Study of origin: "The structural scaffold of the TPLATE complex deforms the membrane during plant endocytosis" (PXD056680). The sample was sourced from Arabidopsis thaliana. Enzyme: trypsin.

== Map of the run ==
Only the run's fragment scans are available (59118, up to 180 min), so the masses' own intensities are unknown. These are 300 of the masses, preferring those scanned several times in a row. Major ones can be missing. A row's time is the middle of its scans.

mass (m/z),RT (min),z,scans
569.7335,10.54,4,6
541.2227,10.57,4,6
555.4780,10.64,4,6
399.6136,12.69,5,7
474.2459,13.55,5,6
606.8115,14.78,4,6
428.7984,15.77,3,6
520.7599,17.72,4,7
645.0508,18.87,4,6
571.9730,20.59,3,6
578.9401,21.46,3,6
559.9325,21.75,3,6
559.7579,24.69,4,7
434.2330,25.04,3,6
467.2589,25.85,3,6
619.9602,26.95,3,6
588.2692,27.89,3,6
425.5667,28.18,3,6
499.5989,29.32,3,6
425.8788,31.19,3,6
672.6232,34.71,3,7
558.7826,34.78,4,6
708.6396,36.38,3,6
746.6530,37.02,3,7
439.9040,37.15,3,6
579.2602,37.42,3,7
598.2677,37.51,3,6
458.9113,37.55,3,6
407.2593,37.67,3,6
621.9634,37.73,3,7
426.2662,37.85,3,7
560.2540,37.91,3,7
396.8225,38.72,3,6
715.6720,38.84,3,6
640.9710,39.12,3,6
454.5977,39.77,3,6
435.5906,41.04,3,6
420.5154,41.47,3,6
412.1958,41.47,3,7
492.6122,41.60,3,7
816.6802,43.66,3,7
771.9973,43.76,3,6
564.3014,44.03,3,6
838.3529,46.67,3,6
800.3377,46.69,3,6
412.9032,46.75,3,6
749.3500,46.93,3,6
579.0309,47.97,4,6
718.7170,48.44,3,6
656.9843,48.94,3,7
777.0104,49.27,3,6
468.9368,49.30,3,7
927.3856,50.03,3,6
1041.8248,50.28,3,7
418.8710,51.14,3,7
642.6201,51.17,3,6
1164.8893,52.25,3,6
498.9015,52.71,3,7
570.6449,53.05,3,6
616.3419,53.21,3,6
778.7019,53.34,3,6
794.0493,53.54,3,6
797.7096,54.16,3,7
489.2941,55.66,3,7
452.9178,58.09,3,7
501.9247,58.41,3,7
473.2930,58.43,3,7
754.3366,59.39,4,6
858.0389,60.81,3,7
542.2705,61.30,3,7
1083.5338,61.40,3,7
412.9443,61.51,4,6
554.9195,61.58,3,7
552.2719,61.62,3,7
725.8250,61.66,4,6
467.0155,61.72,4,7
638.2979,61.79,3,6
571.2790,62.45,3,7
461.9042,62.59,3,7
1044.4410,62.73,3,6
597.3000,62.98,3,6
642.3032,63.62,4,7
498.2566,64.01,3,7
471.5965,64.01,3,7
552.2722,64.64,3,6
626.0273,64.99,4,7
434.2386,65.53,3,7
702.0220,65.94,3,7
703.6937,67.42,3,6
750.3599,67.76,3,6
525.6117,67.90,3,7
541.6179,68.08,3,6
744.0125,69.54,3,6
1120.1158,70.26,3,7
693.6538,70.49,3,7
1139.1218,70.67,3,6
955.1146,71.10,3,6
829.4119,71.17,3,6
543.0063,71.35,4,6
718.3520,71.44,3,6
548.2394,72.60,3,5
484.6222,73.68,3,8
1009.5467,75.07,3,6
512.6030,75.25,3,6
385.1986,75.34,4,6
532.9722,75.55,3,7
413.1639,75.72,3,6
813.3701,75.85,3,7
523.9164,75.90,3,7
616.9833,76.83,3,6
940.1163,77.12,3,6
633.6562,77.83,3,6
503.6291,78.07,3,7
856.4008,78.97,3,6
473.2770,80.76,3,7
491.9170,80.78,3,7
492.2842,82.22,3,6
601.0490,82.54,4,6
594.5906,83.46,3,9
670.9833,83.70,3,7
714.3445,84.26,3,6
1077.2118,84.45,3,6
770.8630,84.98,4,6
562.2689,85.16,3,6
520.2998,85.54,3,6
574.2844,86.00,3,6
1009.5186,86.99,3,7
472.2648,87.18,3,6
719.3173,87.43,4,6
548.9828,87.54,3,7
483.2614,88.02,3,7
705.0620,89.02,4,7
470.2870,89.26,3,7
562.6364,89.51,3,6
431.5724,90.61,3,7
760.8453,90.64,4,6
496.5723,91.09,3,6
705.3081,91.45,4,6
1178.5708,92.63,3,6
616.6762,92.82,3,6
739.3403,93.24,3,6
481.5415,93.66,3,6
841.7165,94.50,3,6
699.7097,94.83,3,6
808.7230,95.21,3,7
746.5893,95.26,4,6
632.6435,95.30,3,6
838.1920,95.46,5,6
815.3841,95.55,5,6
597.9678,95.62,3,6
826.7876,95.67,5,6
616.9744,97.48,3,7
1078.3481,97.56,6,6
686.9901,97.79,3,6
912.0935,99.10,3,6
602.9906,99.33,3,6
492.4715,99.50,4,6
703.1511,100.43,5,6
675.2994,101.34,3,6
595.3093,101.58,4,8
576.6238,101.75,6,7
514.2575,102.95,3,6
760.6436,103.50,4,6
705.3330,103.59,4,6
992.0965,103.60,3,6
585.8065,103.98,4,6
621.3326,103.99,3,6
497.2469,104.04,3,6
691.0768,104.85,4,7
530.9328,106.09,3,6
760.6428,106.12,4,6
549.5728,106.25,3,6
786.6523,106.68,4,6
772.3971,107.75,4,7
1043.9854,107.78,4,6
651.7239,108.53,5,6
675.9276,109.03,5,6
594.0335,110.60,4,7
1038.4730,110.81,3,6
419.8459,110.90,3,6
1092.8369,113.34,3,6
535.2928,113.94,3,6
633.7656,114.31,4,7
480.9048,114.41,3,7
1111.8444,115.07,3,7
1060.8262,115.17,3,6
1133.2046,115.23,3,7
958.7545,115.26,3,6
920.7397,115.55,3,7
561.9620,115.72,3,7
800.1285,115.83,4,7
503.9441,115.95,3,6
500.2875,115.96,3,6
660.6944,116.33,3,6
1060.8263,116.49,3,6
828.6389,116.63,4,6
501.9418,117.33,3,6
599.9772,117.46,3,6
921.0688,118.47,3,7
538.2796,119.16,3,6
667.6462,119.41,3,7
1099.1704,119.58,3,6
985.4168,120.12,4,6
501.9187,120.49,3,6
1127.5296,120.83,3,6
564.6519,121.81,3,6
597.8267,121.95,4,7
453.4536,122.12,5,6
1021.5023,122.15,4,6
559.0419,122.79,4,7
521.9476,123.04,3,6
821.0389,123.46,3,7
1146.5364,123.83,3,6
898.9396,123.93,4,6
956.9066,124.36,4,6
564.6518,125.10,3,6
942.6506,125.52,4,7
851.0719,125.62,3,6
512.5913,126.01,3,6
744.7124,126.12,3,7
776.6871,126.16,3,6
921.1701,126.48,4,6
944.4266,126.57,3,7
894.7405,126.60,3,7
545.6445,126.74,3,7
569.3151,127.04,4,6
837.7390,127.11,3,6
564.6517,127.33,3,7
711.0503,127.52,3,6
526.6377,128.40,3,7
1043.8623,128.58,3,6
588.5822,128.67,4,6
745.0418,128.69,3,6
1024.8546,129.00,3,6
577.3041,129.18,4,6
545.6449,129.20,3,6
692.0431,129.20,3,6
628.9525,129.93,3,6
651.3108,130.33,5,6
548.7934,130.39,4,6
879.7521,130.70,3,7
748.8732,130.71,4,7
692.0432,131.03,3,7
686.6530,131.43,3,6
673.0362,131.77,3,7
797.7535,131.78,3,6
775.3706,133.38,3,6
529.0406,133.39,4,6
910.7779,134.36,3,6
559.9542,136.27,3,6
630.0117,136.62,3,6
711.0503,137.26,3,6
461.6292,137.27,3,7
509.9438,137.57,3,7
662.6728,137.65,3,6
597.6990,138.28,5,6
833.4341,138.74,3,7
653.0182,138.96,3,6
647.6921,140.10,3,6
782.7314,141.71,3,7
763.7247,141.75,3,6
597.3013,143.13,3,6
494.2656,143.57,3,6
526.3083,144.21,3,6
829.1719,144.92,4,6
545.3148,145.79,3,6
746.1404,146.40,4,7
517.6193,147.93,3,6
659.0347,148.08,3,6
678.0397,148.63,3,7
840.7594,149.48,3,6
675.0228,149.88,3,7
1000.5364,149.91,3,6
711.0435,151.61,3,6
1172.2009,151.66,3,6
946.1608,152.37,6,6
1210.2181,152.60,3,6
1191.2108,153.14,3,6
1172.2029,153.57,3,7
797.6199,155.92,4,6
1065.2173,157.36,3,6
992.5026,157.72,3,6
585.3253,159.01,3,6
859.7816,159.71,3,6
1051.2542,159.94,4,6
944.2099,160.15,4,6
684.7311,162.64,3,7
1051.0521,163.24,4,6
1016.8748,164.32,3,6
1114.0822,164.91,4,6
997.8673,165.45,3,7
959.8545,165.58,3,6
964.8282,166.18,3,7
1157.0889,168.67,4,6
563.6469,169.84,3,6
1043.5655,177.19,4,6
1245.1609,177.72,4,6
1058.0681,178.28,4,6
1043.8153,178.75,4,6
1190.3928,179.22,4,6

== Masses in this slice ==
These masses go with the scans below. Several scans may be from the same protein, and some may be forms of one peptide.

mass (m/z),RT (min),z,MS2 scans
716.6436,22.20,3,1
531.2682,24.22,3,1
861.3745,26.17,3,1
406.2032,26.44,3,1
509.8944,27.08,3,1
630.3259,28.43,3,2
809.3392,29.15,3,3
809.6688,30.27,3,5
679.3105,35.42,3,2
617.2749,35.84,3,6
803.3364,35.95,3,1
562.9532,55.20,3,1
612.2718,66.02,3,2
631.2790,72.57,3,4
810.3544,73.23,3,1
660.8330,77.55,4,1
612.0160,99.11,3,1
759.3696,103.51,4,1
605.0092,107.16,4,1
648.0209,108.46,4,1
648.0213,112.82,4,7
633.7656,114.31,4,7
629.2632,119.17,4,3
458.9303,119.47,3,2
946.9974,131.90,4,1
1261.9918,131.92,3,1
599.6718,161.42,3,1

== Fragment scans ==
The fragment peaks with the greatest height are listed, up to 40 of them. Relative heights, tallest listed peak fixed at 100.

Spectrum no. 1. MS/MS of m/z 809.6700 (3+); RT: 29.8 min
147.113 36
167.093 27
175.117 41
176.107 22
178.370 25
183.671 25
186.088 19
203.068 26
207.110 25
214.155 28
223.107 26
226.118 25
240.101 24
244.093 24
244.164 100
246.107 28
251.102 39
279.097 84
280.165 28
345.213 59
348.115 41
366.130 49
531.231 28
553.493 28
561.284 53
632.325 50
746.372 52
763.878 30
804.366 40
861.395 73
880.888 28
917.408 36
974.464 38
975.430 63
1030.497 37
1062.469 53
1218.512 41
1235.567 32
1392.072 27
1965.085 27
Explained peaks: y1 147.113 | int NA 186.088 | int DS 203.068 | y2 244.164 | a2 251.102 | b2 279.097 | y3 345.213 | b3-H2O 348.115 | b3 366.130 | y5 561.284 | y6 632.325 | y7 746.372 | y8 861.395 | y9 975.430 | y10 1062.469 | y12-H2O 1218.512
Call: YDSFNAQSYDSSSNN[+0.9840]NASETPK, probability 85%; YDSFNAQSYDSSSNNN[+0.9840]ASETPK, probability 10%
Source protein: Calcium-binding EF hand family protein (AN1_LOCUS2300, A0A654ECX6)

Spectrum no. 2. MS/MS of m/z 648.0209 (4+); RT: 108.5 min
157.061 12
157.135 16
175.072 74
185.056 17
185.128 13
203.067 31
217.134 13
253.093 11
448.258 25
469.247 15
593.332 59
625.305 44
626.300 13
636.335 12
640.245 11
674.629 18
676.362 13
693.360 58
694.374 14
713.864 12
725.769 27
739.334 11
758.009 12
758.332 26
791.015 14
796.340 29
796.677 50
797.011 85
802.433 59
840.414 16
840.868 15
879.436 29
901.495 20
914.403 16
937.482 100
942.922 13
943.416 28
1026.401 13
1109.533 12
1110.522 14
Explained peaks: a2 175.072 | b2-H2O 185.056 | b2 203.067 | y4 448.258 | y9^2 469.247 | y6 636.335 | y18^3 674.629 | y7 693.360 | y20^3 758.009 | y21^3 796.340 | y21^3 13C 796.677 | y21^3 13C2 797.011 | y8 840.414 | y15^2 840.868 | y16^2 914.403 | y9 937.482 | y17^2 942.922 | y17^2 13C 943.416
Call: DSDYSHGFGFDDH[+57.0215]DPFGSTGPFK, probability 45%; DSDYSHGFGFDDHD[+57.0215]PFGSTGPFK, probability 25%; DSDYSHGFGFD[+57.0215]DHDPFGSTGPFK, probability 5%; DSDYSHGFGFDD[+57.0215]HDPFGSTGPFK, probability 5%
Source protein: Calcium-binding EF hand family protein (AN1_LOCUS2300, A0A654ECX6)

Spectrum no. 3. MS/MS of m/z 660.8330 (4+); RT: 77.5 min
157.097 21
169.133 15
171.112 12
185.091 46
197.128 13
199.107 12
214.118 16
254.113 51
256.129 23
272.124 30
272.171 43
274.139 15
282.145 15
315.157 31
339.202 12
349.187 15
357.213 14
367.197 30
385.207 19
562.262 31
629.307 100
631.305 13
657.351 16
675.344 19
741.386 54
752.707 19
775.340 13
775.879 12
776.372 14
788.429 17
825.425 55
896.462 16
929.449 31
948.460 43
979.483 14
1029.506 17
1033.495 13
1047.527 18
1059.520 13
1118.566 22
Explained peaks: a2 157.097 | int PV-CO 169.133 | int PT-CO 171.112 | b2 185.091 | int PV 197.128 | int PT 199.107 | b3-H2O 254.113 | int VSS-H2O 256.129 | b3 272.124 | y2 272.171 | int VSS 274.139 | y5^2 315.157 | a4 357.213 | b4-H2O 367.197 | b4 385.207 | y5 629.307 | y13^2 741.386 | y21^3 752.707 | y7 825.425 | y8 896.462 | y17^2 929.449 | y19^2 1029.506
Call: SPSLPTTVSSSDPHLTHAPVPMEPR, probability 90%
Source protein: hypothetical protein (AT9943_LOCUS18664, A0A7G2F6T4)

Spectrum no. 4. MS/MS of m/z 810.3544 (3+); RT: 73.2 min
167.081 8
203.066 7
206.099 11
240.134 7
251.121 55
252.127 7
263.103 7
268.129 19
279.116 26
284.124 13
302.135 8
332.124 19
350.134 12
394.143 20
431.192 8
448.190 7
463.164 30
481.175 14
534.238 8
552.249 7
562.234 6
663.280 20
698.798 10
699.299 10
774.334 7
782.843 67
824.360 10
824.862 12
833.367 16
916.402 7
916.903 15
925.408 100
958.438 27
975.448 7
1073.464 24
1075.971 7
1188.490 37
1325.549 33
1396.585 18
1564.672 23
Explained peaks: int DS 203.066 | int PAA 240.134 | a2 251.121 | int FD 263.103 | b2 279.116 | int DSV-H2O 284.124 | int DSV 302.135 | int FDS-H2O 332.124 | int FDS 350.134 | b3 394.143 | b4-H2O 463.164 | b4 481.175 | b5-H2O 562.234 | y11^2 663.280 | y12^2 698.798 | y12^2 13C 699.299 | y14-NH3^2 774.334 | y14^2 782.843 | y15-H2O^2 824.360 | y15-H2O^2 13C 824.862 | y15^2 833.367 | y17-H2O^2 916.402 | y17-NH3^2 916.903 | y17^2 925.408 | y8 958.438 | y9 1073.464 | y20^2 1075.971 | y10 1188.490 | y11 1325.549 | y12 1396.585 | y14 1564.672
Call: MFDSVPSTPAAHDDFSNNSFSR, probability 99%
Source protein: Calcium-binding EF hand family protein (AN1_LOCUS2300, A0A654ECX6)

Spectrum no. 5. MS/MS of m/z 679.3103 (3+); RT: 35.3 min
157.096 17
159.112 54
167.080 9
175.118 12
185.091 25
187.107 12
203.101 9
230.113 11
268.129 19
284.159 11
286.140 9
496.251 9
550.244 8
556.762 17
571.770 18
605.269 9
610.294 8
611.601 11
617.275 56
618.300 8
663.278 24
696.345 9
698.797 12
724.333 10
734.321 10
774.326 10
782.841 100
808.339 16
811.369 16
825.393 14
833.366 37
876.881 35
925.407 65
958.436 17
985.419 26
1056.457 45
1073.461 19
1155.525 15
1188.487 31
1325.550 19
Compared with scan 4, the neutral mass is about 393.13 Da lighter. Shared peaks include that scan's y9, y10, y11, y11^2, y12^2, y14^2, y15^2 and y17^2.
Explained peaks: int PS-CO 157.096 | a2 159.112 | int PS-H2O 167.080 | y1 175.118 | int PS 185.091 | b2 187.107 | int PST-H2O 268.129 | b3 284.159 | int PST 286.140 | y4 496.251 | y5 610.294 | y17^3 617.275 | y11^2 663.278 | y12^2 698.797 | y6 724.333 | y13^2 734.321 | y14-NH3^2 774.326 | y14^2 782.841 | y7 811.369 | y15^2 833.366 | y16^2 876.881 | y17^2 925.407 | y8 958.436 | y9 1073.461 | y10 1188.487 | y11 1325.550
Call: SVPSTPAAHDDFSNNSFSR, probability 99%
Source protein: Calcium-binding EF hand family protein (AN1_LOCUS2300, A0A654ECX6)

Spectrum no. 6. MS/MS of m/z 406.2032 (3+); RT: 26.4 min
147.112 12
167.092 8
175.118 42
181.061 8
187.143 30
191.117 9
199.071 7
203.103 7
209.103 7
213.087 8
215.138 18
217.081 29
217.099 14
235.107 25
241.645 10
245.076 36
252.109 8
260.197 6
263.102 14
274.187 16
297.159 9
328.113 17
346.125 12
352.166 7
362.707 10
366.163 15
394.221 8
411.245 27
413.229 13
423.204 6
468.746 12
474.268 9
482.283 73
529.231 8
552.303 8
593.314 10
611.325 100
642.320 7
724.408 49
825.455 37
Explained peaks: y1 175.118 | int TL-CO 187.143 | int AH 209.103 | int TL 215.138 | int DE-CO 217.081 | a2 235.107 | y4^2 241.645 | int DE 245.076 | b2 263.102 | y2 274.187 | y5-H2O^2 297.159 | int DET-H2O 328.113 | int DET 346.125 | y6^2 362.707 | y3-NH3 394.221 | y3 411.245 | y7^2 413.229 | y8-H2O^2 468.746 | y4 482.283 | y5-H2O 593.314 | y5 611.325 | y6 724.408 | y7 825.455
Call: FDETLEAHVR, probability 99%
Source protein: Large ribosomal subunit protein uL1c (AN1_LOCUS10774, A0A654F199)

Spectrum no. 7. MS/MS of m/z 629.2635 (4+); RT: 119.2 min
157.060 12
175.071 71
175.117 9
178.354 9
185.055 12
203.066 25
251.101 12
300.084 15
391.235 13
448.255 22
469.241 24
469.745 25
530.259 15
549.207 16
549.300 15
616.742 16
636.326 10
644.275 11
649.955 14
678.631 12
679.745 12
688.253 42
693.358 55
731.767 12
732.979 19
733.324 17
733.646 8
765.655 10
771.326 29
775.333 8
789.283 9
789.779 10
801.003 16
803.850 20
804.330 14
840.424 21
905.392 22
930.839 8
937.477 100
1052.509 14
Explained peaks: a2 175.071 | b2-H2O 185.055 | b2 203.066 | int YS 251.101 | b3-H2O 300.084 | y3 391.235 | y4 448.255 | y9^2 469.241 | y9^2 13C 469.745 | y5 549.300 | y6 636.326 | y12-NH3^2 644.275 | y19^3 678.631 | y7 693.358 | b13^2 731.767 | y20^3 732.979 | y21^3 771.326 | b14^2 789.283 | b14^2 13C 789.779 | y8 840.424 | y17^2 905.392 | b17-H2O^2 930.839 | y9 937.477 | y10 1052.509
Call: DSDYSHGFGFD[-18.0106]DHDPFGSTGPFK, probability 35%; DSDYSHGFGFDD[-18.0106]HDPFGSTGPFK, probability 35%
Source protein: Calcium-binding EF hand family protein (AN1_LOCUS2300, A0A654ECX6), if the peptide is right

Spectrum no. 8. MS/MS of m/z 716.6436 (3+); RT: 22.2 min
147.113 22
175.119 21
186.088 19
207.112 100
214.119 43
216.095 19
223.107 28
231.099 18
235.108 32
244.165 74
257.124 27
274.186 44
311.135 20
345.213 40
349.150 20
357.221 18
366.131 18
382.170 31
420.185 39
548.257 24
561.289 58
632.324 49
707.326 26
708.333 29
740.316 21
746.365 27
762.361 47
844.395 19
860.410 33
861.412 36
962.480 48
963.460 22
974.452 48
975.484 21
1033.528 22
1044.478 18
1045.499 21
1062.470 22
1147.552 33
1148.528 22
Against scan 1, the neutral mass is about 279.08 Da lighter. Recurring here: that scan's y1, y2, y3, y5, y6 and y7.
Explained peaks: y1 147.113 | int NA 186.088 | a2 207.112 | int QS 216.095 | int ET 231.099 | b2 235.108 | y2 244.165 | y3 345.213 | b3 349.150 | int SYD 366.131 | b4 420.185 | y5 561.289 | y6 632.324 | y7 746.365 | y8 860.410 | y8 13C 861.412 | y9 974.452
Call: SFNAQSYDSSSNNNASETPK, probability 99%
Source protein: Calcium-binding EF hand family protein (AN1_LOCUS2300, A0A654ECX6)

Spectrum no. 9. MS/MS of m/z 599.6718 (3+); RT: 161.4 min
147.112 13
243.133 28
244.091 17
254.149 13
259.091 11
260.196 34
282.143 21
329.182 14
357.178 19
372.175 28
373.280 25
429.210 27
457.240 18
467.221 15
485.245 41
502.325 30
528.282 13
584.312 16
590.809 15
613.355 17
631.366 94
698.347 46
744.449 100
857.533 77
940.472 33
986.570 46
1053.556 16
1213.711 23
Explained peaks: y1 147.112 | int LE 243.133 | int GAD 244.091 | int EE 259.091 | y2 260.196 | int GGLE 357.178 | int IEE 372.175 | y3 373.280 | b6-H2O 467.221 | y4 502.325 | y5-H2O 613.355 | y5 631.366 | b9 698.347 | y6 744.449 | y7 857.533 | b11 940.472 | y8 986.570 | b12 1053.556 | y11 1213.711
Call: AAGADVVGGLELIEEILK, probability 99%
Source protein: Large ribosomal subunit protein uL1c (AN1_LOCUS10774, A0A654F199)

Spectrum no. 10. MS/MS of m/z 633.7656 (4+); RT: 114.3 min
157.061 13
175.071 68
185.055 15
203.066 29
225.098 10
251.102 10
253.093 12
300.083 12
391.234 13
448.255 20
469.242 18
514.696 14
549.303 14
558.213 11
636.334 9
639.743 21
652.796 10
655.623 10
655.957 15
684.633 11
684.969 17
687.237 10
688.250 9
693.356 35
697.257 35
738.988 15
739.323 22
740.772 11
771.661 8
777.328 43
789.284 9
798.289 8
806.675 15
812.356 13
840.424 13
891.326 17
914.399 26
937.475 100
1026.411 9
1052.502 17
Explained peaks: a2 175.071 | b2-H2O 185.055 | b2 203.066 | int SH 225.098 | int YS 251.102 | int DH 253.093 | b3-H2O 300.083 | y3 391.234 | y4 448.255 | y9^2 469.242 | y5 549.303 | y6 636.334 | y12^2 652.796 | y18^3 655.623 | y18^3 13C 655.957 | y19^3 684.633 | y19^3 13C 684.969 | b6-H2O 687.237 | y7 693.356 | y20^3 738.988 | y20^3 13C 739.323 | b13^2 740.772 | y21^3 777.328 | b14-H2O^2 789.284 | b14^2 798.289 | y15^2 812.356 | y8 840.424 | b8-H2O 891.326 | y17^2 914.399 | y9 937.475 | y10 1052.502
Call: DSDYSHGFGFDDHDPFGSTGPFK, probability 99%
Source protein: Calcium-binding EF hand family protein (AN1_LOCUS2300, A0A654ECX6)

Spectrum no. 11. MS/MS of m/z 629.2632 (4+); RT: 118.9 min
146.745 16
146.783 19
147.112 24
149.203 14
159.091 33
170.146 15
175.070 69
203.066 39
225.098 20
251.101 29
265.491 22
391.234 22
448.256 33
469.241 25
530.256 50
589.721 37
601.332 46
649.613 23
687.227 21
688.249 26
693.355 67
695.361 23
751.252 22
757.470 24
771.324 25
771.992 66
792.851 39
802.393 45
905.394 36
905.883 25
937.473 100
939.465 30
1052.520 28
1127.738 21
Explained peaks: y1 147.112 | a2 175.070 | b2 203.066 | int SH 225.098 | int YS 251.101 | y3 391.234 | y4 448.256 | y9^2 469.241 | y18^3 649.613 | b6-H2O 687.227 | y7 693.355 | y21^3 771.324 | y17^2 905.394 | y9 937.473 | y10 1052.520
Call: DSDYSHGFGFD[-18.0106]DHDPFGSTGPFK, probability 15%; DSDYSHGFGFDD[-18.0106]HDPFGSTGPFK, probability 15%; DSDYSHGFGFDDHD[-18.0106]PFGSTGPFK, probability 10%
Source protein: Calcium-binding EF hand family protein (AN1_LOCUS2300, A0A654ECX6), if the peptide is right

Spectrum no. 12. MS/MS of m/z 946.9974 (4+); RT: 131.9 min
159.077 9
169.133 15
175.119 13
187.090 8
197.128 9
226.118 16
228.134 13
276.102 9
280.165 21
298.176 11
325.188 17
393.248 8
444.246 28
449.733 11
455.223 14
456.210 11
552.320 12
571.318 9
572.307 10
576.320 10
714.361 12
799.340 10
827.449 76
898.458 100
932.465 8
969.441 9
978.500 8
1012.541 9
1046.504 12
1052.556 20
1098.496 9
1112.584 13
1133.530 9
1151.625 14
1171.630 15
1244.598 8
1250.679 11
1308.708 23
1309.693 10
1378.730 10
Explained peaks: int PV-CO 169.133 | int PV 197.128 | int PQ 226.118 | int QV 228.134 | int PVT-H2O 280.165 | int PVT 298.176 | int PQV 325.188 | y4 444.246 | y8^2 449.733 | int PTQQ 455.223 | int QPTE 456.210 | y5 572.307 | b10^2 576.320 | b6 714.361 | b7 827.449 | y8 898.458 | b9 1052.556 | y10 1112.584 | b10 1151.625 | b11 1250.679 | y12 1308.708 | b12 1378.730
Call: KEVEEVIPQVVQPTEQVDEVAEPVTIPTQQPEAK selected as M+1, probability 90%
Source protein: At1g13730 (At1g13730, Q9LMX6)

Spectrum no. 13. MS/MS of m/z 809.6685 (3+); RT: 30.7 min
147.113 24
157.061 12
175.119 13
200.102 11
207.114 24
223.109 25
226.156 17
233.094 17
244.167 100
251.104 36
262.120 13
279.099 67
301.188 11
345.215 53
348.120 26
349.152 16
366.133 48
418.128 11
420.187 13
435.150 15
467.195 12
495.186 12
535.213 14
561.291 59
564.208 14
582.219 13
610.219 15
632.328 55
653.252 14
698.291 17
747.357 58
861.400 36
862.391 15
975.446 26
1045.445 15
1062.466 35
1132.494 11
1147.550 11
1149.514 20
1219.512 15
Same precursor as scan 1. A modification may sit on another residue here, which would move the fragments between the two sites. The peaks in common include scan 1's y1, y2, y3, y5, y6, y8, y9 and y10.
Explained peaks: y1 147.113 | int AQ 200.102 | y2-H2O 226.156 | y2 244.167 | a2 251.104 | int FN 262.120 | b2 279.099 | y3 345.215 | b3-H2O 348.120 | int SFN 349.152 | b3 366.133 | int SFNA 420.187 | b4-H2O 495.186 | y5 561.291 | b5-NH3 610.219 | y6 632.328 | y7 747.357 | y8 861.400 | y9 975.446 | y10-NH3 1045.445 | y10 1062.466 | y11 1149.514 | y12-NH3 1219.512
Call: YDSFNAQSYDSSSNNN[+0.9840]ASETPK, probability 95%
Source protein: Calcium-binding EF hand family protein (AN1_LOCUS2300, A0A654ECX6)

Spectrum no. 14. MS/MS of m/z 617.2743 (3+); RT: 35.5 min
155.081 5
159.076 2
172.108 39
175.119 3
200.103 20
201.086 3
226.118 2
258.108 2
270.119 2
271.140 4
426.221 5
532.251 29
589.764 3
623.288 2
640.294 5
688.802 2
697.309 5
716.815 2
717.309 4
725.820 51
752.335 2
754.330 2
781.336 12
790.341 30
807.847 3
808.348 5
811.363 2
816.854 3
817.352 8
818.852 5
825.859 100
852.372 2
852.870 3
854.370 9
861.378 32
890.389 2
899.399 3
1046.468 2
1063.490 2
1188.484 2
Explained peaks: y1 175.119 | y7 811.363 | y10 1188.484
Call: PSTPAAHDDFSNNSFSR, probability 40%
Source protein: Calcium-binding EF hand family protein (AN1_LOCUS2300, A0A654ECX6), if the peptide is right

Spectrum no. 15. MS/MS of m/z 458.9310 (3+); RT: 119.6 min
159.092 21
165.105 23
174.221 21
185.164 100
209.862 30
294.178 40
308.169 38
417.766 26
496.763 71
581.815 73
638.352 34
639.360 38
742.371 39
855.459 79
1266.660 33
Explained peaks: a2 185.164 | y2 294.178 | int GLH 308.169 | y8^2 496.763 | y10^2 581.815 | y11^2 638.352 | y6 742.371 | y7 855.459
Call: VIGLHLYDGLFK, probability 99%
Source protein: DNA damage-binding protein 1b (DDB1B, O49552)

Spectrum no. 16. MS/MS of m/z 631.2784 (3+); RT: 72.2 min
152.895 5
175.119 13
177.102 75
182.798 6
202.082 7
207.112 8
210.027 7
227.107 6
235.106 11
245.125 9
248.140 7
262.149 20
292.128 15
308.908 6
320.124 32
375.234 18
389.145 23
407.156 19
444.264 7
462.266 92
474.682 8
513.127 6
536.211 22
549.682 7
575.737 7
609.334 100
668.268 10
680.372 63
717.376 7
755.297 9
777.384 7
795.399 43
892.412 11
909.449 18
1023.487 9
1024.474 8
Explained peaks: y1 175.119 | a1 177.102 | int NS 202.082 | int SF-CO 207.112 | int SF 235.106 | y2-NH3 245.125 | y2 262.149 | a2 292.128 | b2 320.124 | y3 375.234 | b3-H2O 389.145 | b3 407.156 | y4 462.266 | b4-H2O 536.211 | y5 609.334 | b5 668.268 | y6 680.372 | b6 755.297 | y7-H2O 777.384 | y7 795.399 | y8-NH3 892.412 | y8 909.449 | y9 1023.487
Call: [+57.0215]-FDSFNSNNNDAFSLSR, probability 70%
Source protein: Calcium-binding EF hand family protein (AN1_LOCUS2300, A0A654ECX6), if the peptide is right

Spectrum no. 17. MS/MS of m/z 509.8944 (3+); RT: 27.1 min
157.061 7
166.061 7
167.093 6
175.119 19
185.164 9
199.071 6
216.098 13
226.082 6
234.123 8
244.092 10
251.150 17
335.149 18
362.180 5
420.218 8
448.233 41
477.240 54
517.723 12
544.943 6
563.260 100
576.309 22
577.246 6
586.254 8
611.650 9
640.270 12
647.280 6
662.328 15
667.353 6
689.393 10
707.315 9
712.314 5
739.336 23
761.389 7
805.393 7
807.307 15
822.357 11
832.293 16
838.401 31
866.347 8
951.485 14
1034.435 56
Explained peaks: y1 175.119 | a2 216.098 | b2-H2O 226.082 | b2 244.092 | int IH 251.150 | y2 335.149 | y3 448.233 | y8^2 517.723 | y4 563.260 | y9-H2O^2 577.246 | y9^2 586.254 | y5 662.328 | y11^2 707.315 | y6 822.357 | b7 866.347 | y8 1034.435
Call: NEIHPDC[+57.0215]VDLC[+57.0215]R, probability 99%
Source protein: Serine/threonine-protein kinase ATG1a (ATG1A, Q94C95)

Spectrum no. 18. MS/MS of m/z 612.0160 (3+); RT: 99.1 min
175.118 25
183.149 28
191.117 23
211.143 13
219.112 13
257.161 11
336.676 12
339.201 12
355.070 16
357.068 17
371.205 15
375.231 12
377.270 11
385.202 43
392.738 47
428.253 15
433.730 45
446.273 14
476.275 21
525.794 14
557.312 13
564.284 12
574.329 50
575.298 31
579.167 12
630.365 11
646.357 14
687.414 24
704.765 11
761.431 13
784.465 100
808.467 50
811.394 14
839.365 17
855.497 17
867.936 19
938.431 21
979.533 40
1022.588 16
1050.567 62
Explained peaks: y1 175.118 | int PL-CO 183.149 | a2 191.117 | int PL 211.143 | b2 219.112 | b6^2 336.676 | int PLQ 339.201 | y3 375.231 | b7^2 385.202 | y7^2 392.738 | y8^2 428.253 | b8^2 433.730 | y4 446.273 | y9-NH3^2 476.275 | b10^2 525.794 | y5-NH3 557.312 | y5 574.329 | b5 575.298 | y12^2 630.365 | y6 687.414 | y7 784.465 | y15^2 808.467 | y8 855.497 | b9 979.533 | b10 1050.567
Call: AFEARPPPLAPLQASLR, probability 99%
Source protein: BTB/POZ domain-containing protein At2g04740 (At2g04740, Q9SJ85)

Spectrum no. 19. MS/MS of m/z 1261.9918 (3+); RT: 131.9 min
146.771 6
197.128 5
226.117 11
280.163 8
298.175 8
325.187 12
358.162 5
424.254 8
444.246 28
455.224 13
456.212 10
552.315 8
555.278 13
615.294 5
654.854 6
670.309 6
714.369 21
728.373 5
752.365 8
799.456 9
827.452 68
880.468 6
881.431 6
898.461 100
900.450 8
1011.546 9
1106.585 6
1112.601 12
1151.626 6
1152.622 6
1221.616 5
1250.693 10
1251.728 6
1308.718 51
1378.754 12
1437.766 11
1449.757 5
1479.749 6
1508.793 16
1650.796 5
Explained peaks: int PV 197.128 | int PQ 226.117 | int PVT-H2O 280.163 | int PVT 298.175 | int PQV 325.187 | int EVE 358.162 | int PQVV 424.254 | y4 444.246 | int PTQQ 455.224 | int PQVVQ 552.315 | y5-NH3 555.278 | b5 615.294 | y12^2 654.854 | b6 714.369 | a7 799.456 | b7 827.452 | y8-NH3 881.431 | y8 898.461 | y9 1011.546 | y10 1112.601 | b10 1151.626 | b10 13C 1152.622 | b11 1250.693 | y12 1308.718 | b12 1378.754 | y13 1437.766 | y14 1508.793
Call: KEVEEVIPQVVQPTEQVDEVAEPVTIPTQQPEAK, probability 90%
Source protein: At1g13730 (At1g13730, Q9LMX6)

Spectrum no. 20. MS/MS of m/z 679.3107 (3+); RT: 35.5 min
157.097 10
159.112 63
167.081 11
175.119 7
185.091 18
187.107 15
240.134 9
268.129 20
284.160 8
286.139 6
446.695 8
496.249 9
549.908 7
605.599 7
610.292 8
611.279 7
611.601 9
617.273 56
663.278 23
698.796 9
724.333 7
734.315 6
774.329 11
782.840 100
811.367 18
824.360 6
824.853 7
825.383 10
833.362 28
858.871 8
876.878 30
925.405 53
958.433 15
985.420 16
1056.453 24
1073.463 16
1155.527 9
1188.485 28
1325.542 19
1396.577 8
The same precursor as scan 5 and at about the same time. Recurring here: scan 5's y11^2, y12^2, y13^2, y14^2, y15^2, y16^2, y17^2 and y17^3.
Explained peaks: int PS-CO 157.097 | a2 159.112 | int PS-H2O 167.081 | y1 175.119 | int PS 185.091 | b2 187.107 | int PAA 240.134 | int PST-H2O 268.129 | b3 284.160 | int PST 286.139 | y4 496.249 | y5 610.292 | y17^3 617.273 | y11^2 663.278 | y12^2 698.796 | y6 724.333 | y13^2 734.315 | y14-NH3^2 774.329 | y14^2 782.840 | y7 811.367 | y15-H2O^2 824.360 | y15-NH3^2 824.853 | y15^2 833.362 | y16^2 876.878 | y17^2 925.405 | y8 958.433 | y9 1073.463 | y10 1188.485 | y11 1325.542 | y12 1396.577
Call: SVPSTPAAHDDFSNNSFSR, probability 99%
Source protein: Calcium-binding EF hand family protein (AN1_LOCUS2300, A0A654ECX6)

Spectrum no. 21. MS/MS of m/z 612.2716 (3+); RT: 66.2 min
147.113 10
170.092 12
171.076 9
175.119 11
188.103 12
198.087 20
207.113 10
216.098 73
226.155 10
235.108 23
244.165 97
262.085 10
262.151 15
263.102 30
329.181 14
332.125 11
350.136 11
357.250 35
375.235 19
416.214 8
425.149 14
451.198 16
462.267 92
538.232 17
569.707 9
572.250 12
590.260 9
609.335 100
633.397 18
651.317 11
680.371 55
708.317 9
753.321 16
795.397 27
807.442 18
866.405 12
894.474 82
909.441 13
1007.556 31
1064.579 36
Explained peaks: y1 175.119 | a2 235.108 | y2 262.151 | b2 263.102 | b3-H2O 332.125 | b3 350.136 | y3 375.235 | y4 462.267 | y5 609.335 | y6 680.371 | y7 795.397 | y8 909.441
Call: FDSFNSNNNDAFSLSR, probability 99%
Source protein: Calcium-binding EF hand family protein (AN1_LOCUS2300, A0A654ECX6)

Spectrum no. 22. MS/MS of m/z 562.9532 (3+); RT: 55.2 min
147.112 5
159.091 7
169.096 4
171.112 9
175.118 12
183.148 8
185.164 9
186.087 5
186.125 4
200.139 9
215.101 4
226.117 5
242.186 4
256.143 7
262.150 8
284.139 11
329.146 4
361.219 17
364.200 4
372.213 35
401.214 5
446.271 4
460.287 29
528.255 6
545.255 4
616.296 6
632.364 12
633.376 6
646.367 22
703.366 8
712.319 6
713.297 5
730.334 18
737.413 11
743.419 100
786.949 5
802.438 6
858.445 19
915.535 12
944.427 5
Explained peaks: Imm-W 159.091 | b2 171.112 | y1 175.118 | int AN 186.087 | int VD 215.101 | int PW-CO 256.143 | y2 262.150 | int PW 284.139 | int NVD 329.146 | y3 361.219 | y6^2 372.213 | y4 460.287 | b6 545.255 | b7 616.296 | y5 646.367 | b8-H2O 712.319 | b8 730.334 | y6 743.419 | y7 858.445 | b10 944.427
Call: VAEGSTANVDPWVVSR, probability 99%
Source protein: hypothetical protein (AT9943_LOCUS18664, A0A7G2F6T4)

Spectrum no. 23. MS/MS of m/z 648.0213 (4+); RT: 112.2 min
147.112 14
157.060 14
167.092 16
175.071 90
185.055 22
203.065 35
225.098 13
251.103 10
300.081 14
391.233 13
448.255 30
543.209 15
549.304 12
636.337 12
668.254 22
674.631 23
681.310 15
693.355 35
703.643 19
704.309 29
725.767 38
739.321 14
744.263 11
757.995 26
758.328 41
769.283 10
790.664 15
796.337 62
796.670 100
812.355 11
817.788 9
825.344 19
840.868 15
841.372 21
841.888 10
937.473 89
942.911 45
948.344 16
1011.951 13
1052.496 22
Relative to scan 10, this peptide measures about 57.02 Da heavier. The peaks in common include that scan's b2, y3, y4, y5, y6, y7, y9 and y10. Moved by the same mass, divided by the ion's charge: scan 10's b13^2 to 769.283, y12^2 to 681.310, y15^2 to 840.868, y17^2 to 942.911, y18^3 to 674.631.
Explained peaks: y1 147.112 | a2 175.071 | b2-H2O 185.055 | b2 203.065 | int SH 225.098 | int YS 251.103 | b3-H2O 300.081 | y3 391.233 | y4 448.255 | y5 549.304 | y6 636.337 | y18^3 674.631 | y12^2 681.310 | y7 693.355 | y19^3 703.643 | b7-H2O 744.263 | y20^3 757.995 | y20^3 13C 758.328 | b13^2 769.283 | y21^3 796.337 | y21^3 13C 796.670 | y14^2 812.355 | b14-H2O^2 817.788 | y22^3 825.344 | y15^2 840.868 | y15^2 13C 841.372 | y9 937.473 | y17^2 942.911 | b9-H2O 948.344 | y10 1052.496
Call: DSDYSHGFGFDDH[+57.0215]DPFGSTGPFK, probability 65%; DSDYSHGFGFDD[+57.0215]HDPFGSTGPFK, probability 5%
Source protein: Calcium-binding EF hand family protein (AN1_LOCUS2300, A0A654ECX6), if the peptide is right

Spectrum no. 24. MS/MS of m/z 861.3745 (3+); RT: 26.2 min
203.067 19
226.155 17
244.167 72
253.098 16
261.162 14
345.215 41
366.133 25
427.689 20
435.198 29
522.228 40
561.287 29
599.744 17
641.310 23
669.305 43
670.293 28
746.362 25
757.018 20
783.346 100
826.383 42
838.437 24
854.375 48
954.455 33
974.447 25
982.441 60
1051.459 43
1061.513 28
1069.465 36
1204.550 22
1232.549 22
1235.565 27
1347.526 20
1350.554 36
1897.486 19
Relative to scan 8, the neutral mass is about 434.19 Da heavier. Recurring here: that scan's y2, y3, y5, y7 and y9. Shifted by that mass: scan 8's b2 to 669.305 (b5 here), b3 to 783.346 (b6 here), b4 to 854.375 (b7 here).
Explained peaks: int DS 203.067 | y2-H2O 226.155 | y2 244.167 | y3 345.215 | b7^2 427.689 | b3 435.198 | b4 522.228 | y5 561.287 | b5 669.305 | y7 746.362 | b6 783.346 | a7 826.383 | b7 854.375 | y9 974.447 | b8 982.441 | b9-H2O 1051.459 | b9 1069.465 | b10 1232.549 | y12 1235.565 | y13 1350.554
Call: RYDSFNAQSYDSSSNNNASETPK, probability 99%
Source protein: Calcium-binding EF hand family protein (AN1_LOCUS2300, A0A654ECX6)

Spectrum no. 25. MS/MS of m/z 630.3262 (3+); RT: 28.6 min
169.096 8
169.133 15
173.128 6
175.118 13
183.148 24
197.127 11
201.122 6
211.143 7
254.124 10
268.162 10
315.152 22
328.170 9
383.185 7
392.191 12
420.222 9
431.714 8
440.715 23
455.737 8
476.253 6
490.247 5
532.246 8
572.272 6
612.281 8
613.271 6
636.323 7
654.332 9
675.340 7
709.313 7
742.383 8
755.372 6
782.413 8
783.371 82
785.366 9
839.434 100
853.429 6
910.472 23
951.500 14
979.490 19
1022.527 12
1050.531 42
Explained peaks: int AP 169.096 | y1 175.118 | a2 201.122 | y7-H2O^2 431.714 | y7^2 440.715 | y8^2 490.247 | y12^2 675.340 | y14^2 782.413 | b8 839.434 | b9 910.472 | y8 979.490 | y9 1050.531
Call: VEPTLAPMAVERSMTTR, probability 50%
Source protein: hypothetical protein (AT9943_LOCUS18664, A0A7G2F6T4), if the peptide is right

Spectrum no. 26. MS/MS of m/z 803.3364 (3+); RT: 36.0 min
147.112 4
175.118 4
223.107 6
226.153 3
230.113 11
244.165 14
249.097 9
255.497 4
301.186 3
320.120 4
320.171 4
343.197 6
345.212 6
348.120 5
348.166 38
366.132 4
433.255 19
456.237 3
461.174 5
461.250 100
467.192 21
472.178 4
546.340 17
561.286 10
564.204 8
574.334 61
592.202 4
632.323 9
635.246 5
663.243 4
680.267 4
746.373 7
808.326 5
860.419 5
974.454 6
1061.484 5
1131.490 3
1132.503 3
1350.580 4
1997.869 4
Relative to scan 13, this peptide measures about 19.00 Da lighter. Recurring here: scan 13's y1, y2, y3, y5 and y6.
Explained peaks: y1 147.112 | y2-H2O 226.153 | y2 244.165 | a3 320.120 | y3 345.212 | b3 348.120 | int SYD 366.132 | y4-H2O 456.237 | y5 561.286 | b5-NH3 592.202 | y6 632.323 | b6-NH3 663.243 | b6 680.267 | y7 746.373 | b7 808.326 | y8 860.419 | y9 974.454 | y10 1061.484 | y11-NH3 1131.490 | y13 1350.580
Call: YD[-18.0106]SFNAQSYDSSSNNNASETPK, probability 55%; YDS[-18.0106]FNAQSYDSSSNNNASETPK, probability 25%
Source protein: Calcium-binding EF hand family protein (AN1_LOCUS2300, A0A654ECX6), if the peptide is right

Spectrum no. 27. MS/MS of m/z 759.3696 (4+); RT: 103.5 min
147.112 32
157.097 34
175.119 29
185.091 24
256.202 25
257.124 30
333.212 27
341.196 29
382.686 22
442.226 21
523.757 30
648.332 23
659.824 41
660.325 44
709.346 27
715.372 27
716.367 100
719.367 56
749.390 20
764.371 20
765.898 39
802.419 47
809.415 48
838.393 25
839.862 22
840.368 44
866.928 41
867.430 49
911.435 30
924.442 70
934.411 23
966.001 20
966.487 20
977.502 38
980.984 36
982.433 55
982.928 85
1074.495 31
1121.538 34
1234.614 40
Explained peaks: y1 147.112 | a2 157.097 | b2 185.091 | y3 333.212 | b7^2 382.686 | y13^2 659.824 | y13^2 13C 660.325 | y14^2 716.367 | y7 749.390 | b7 764.371 | y15^2 765.898 | y16^2 809.415 | y17^2 866.928 | y17^2 13C 867.430 | b8 911.435 | y18^2 924.442 | y9-NH3 934.411 | y19^2 980.984 | b9 1074.495
Call: SPSQVHQFYLDDSVLGRPGSDGEMVSVK, probability 90%
Source protein: At1g13730 (At1g13730, Q9LMX6)

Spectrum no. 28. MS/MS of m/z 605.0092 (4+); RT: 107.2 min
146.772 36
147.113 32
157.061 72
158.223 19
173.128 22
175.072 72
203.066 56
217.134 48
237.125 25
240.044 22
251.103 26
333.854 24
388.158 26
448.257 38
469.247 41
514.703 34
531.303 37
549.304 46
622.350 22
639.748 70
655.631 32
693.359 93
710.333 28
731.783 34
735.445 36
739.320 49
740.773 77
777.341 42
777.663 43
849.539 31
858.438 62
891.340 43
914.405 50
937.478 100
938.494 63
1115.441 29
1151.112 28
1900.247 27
Relative to scan 10, the neutral mass is about 115.03 Da lighter. Shared peaks include scan 10's y4, y5, y7, y9, y9^2, y17^2, y18^3 and y21^3. Moved by the same mass, divided by the ion's charge: scan 10's b14^2 to 740.773 (b13^2 here).
Explained peaks: y1 147.113 | a2 175.072 | b2 203.066 | int YS 251.103 | y4 448.257 | y9^2 469.247 | y5 549.304 | y18^3 655.631 | y7 693.359 | b13^2 740.773 | y21^3 777.341 | b16^2 891.340 | y17^2 914.405 | y9 937.478
Call: SDYSHGFGFDDHDPFGSTGPFK, probability 90%
Source protein: Calcium-binding EF hand family protein (AN1_LOCUS2300, A0A654ECX6)

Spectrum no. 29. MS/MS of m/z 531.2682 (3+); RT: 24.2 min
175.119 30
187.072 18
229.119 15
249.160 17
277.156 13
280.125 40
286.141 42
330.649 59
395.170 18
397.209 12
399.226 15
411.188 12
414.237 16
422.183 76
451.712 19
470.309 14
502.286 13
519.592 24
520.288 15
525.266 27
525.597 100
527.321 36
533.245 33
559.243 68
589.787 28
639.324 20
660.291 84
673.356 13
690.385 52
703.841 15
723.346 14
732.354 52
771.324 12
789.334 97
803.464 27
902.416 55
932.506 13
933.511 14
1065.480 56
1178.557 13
Explained peaks: y1 175.119 | int GE 187.072 | int EV 229.119 | int LY-CO 249.160 | int LY 277.156 | y4^2 280.125 | int GEV 286.141 | y5^2 330.649 | y6^2 395.170 | b4-NH3 397.209 | int GEVL 399.226 | b4 414.237 | y3 422.183 | y7^2 451.712 | precursor-H2O^3 525.266 | precursor-NH3^3 525.597 | b5 527.321 | y8^2 533.245 | y4 559.243 | y9^2 589.787 | y10^2 639.324 | y5 660.291 | b6-NH3 673.356 | b6 690.385 | y11^2 703.841 | y12-H2O^2 723.346 | y12^2 732.354 | y6-H2O 771.324 | y6 789.334 | b7 803.464 | y7 902.416 | b8 932.506 | b8 13C 933.511 | y8 1065.480 | y9 1178.557
Call: KGEVLYLETHSC[+57.0215]R, probability 99%
Source protein: hypothetical protein (AT9943_LOCUS18664, A0A7G2F6T4)

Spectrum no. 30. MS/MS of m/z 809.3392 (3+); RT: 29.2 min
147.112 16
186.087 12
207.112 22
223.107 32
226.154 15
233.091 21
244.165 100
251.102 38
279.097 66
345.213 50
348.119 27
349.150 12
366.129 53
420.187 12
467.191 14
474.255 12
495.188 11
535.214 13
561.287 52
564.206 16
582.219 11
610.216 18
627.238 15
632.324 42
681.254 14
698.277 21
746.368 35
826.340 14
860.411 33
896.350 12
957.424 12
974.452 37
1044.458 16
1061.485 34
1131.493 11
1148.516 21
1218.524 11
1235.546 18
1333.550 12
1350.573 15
Relative to scan 13, this peptide measures about 0.99 Da lighter. Recurring here: that scan's b2, b3, y1, y2, y3, y5 and y6. Shifted by that mass: scan 13's y7 to 746.368, y8 to 860.411, y9 to 974.452, y10 to 1061.485, y11 to 1148.516.
Explained peaks: y1 147.112 | int NA 186.087 | y2-H2O 226.154 | y2 244.165 | a2 251.102 | b2 279.097 | y3 345.213 | b3-H2O 348.119 | int SFN 349.150 | b3 366.129 | int SFNA 420.187 | y4 474.255 | b4-H2O 495.188 | y5 561.287 | b5-NH3 610.216 | b5 627.238 | y6 632.324 | b6-NH3 681.254 | b6 698.277 | y7 746.368 | b7 826.340 | y8 860.411 | y9 974.452 | y10-NH3 1044.458 | y10 1061.485 | y11-NH3 1131.493 | y11 1148.516 | y12-NH3 1218.524 | y12 1235.546 | y13-NH3 1333.550 | y13 1350.573
Call: YDSFNAQSYDSSSNNNASETPK, probability 99%
Source protein: Calcium-binding EF hand family protein (AN1_LOCUS2300, A0A654ECX6)

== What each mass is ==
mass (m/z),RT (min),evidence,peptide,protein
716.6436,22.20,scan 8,SFNAQSYDSSSNNNASETPK,Calcium-binding EF hand family protein (A0A654ECX6)
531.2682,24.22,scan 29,KGEVLYLETHSC[+57.0215]R,hypothetical protein (A0A7G2F6T4)
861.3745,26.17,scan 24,RYDSFNAQSYDSSSNNNASETPK,Calcium-binding EF hand family protein (A0A654ECX6)
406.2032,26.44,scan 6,FDETLEAHVR,Large ribosomal subunit protein uL1c (A0A654F199)
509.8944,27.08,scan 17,NEIHPDC[+57.0215]VDLC[+57.0215]R,ATG1A
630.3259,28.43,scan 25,VEPTLAPMAVERSMTTR (only a guess),"hypothetical protein (A0A7G2F6T4), if the peptide is right"
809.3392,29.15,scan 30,YDSFNAQSYDSSSNNNASETPK,Calcium-binding EF hand family protein (A0A654ECX6)
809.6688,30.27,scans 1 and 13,YDSFNAQSYDSSSNNN[+0.9840]ASETPK,Calcium-binding EF hand family protein (A0A654ECX6)
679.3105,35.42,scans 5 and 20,SVPSTPAAHDDFSNNSFSR,Calcium-binding EF hand family protein (A0A654ECX6)
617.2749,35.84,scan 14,PSTPAAHDDFSNNSFSR (only a guess),"Calcium-binding EF hand family protein (A0A654ECX6), if the peptide is right"
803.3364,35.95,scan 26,YD[-18.0106]SFNAQSYDSSSNNNASETPK (uncertain),"Calcium-binding EF hand family protein (A0A654ECX6), if the peptide is right"
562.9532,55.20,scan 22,VAEGSTANVDPWVVSR,hypothetical protein (A0A7G2F6T4)
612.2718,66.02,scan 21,FDSFNSNNNDAFSLSR,Calcium-binding EF hand family protein (A0A654ECX6)
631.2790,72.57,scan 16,[+57.0215]-FDSFNSNNNDAFSLSR (uncertain),"Calcium-binding EF hand family protein (A0A654ECX6), if the peptide is right"
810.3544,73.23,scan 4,MFDSVPSTPAAHDDFSNNSFSR,Calcium-binding EF hand family protein (A0A654ECX6)
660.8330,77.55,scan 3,SPSLPTTVSSSDPHLTHAPVPMEPR,hypothetical protein (A0A7G2F6T4)
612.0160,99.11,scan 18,AFEARPPPLAPLQASLR,At2g04740
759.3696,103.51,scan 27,SPSQVHQFYLDDSVLGRPGSDGEMVSVK,At1g13730 (Q9LMX6)
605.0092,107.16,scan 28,SDYSHGFGFDDHDPFGSTGPFK,Calcium-binding EF hand family protein (A0A654ECX6)
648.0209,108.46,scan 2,DSDYSHGFGFDDH[+57.0215]DPFGSTGPFK (site uncertain),Calcium-binding EF hand family protein (A0A654ECX6)
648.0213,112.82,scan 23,DSDYSHGFGFDDH[+57.0215]DPFGSTGPFK (uncertain),"Calcium-binding EF hand family protein (A0A654ECX6), if the peptide is right"
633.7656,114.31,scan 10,DSDYSHGFGFDDHDPFGSTGPFK,Calcium-binding EF hand family protein (A0A654ECX6)
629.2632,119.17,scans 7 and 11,DSDYSHGFGFD[-18.0106]DHDPFGSTGPFK (only a guess),"Calcium-binding EF hand family protein (A0A654ECX6), if the peptide is right"
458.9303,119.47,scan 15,VIGLHLYDGLFK,DDB1B
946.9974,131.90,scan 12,KEVEEVIPQVVQPTEQVDEVAEPVTIPTQQPEAK selected as M+1,At1g13730 (Q9LMX6)
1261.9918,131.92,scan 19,KEVEEVIPQVVQPTEQVDEVAEPVTIPTQQPEAK,At1g13730 (Q9LMX6)
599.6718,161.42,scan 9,AAGADVVGGLELIEEILK,Large ribosomal subunit protein uL1c (A0A654F199)

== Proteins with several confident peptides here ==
- Scans 1, 2, 4, 5, 8, 10, 13, 20, 21, 24, 28 and 30: 8 peptides of Calcium-binding EF hand family protein (AN1_LOCUS2300, A0A654ECX6). These scans cover residues 1111-1148, 1172-1194 and 1208-1230 of its 1248 residues. Scans 7, 11, 14, 16, 23 and 26 may belong here too.
- Scans 3, 22 and 29: 3 peptides of hypothetical protein (AT9943_LOCUS18664, A0A7G2F6T4). These scans cover residues 127-151, 296-311 and 788-800 of its 966 residues. Scan 25 may belong here too.
- Scans 6 and 9: 2 peptides of Large ribosomal subunit protein uL1c (AN1_LOCUS10774, A0A654F199). These scans cover residues 207-216 and 258-275 of its 417 residues.
- Scans 12, 19 and 27: 2 peptides of At1g13730 (At1g13730, Q9LMX6). These scans cover residues 30-57 and 144-177 of its 428 residues.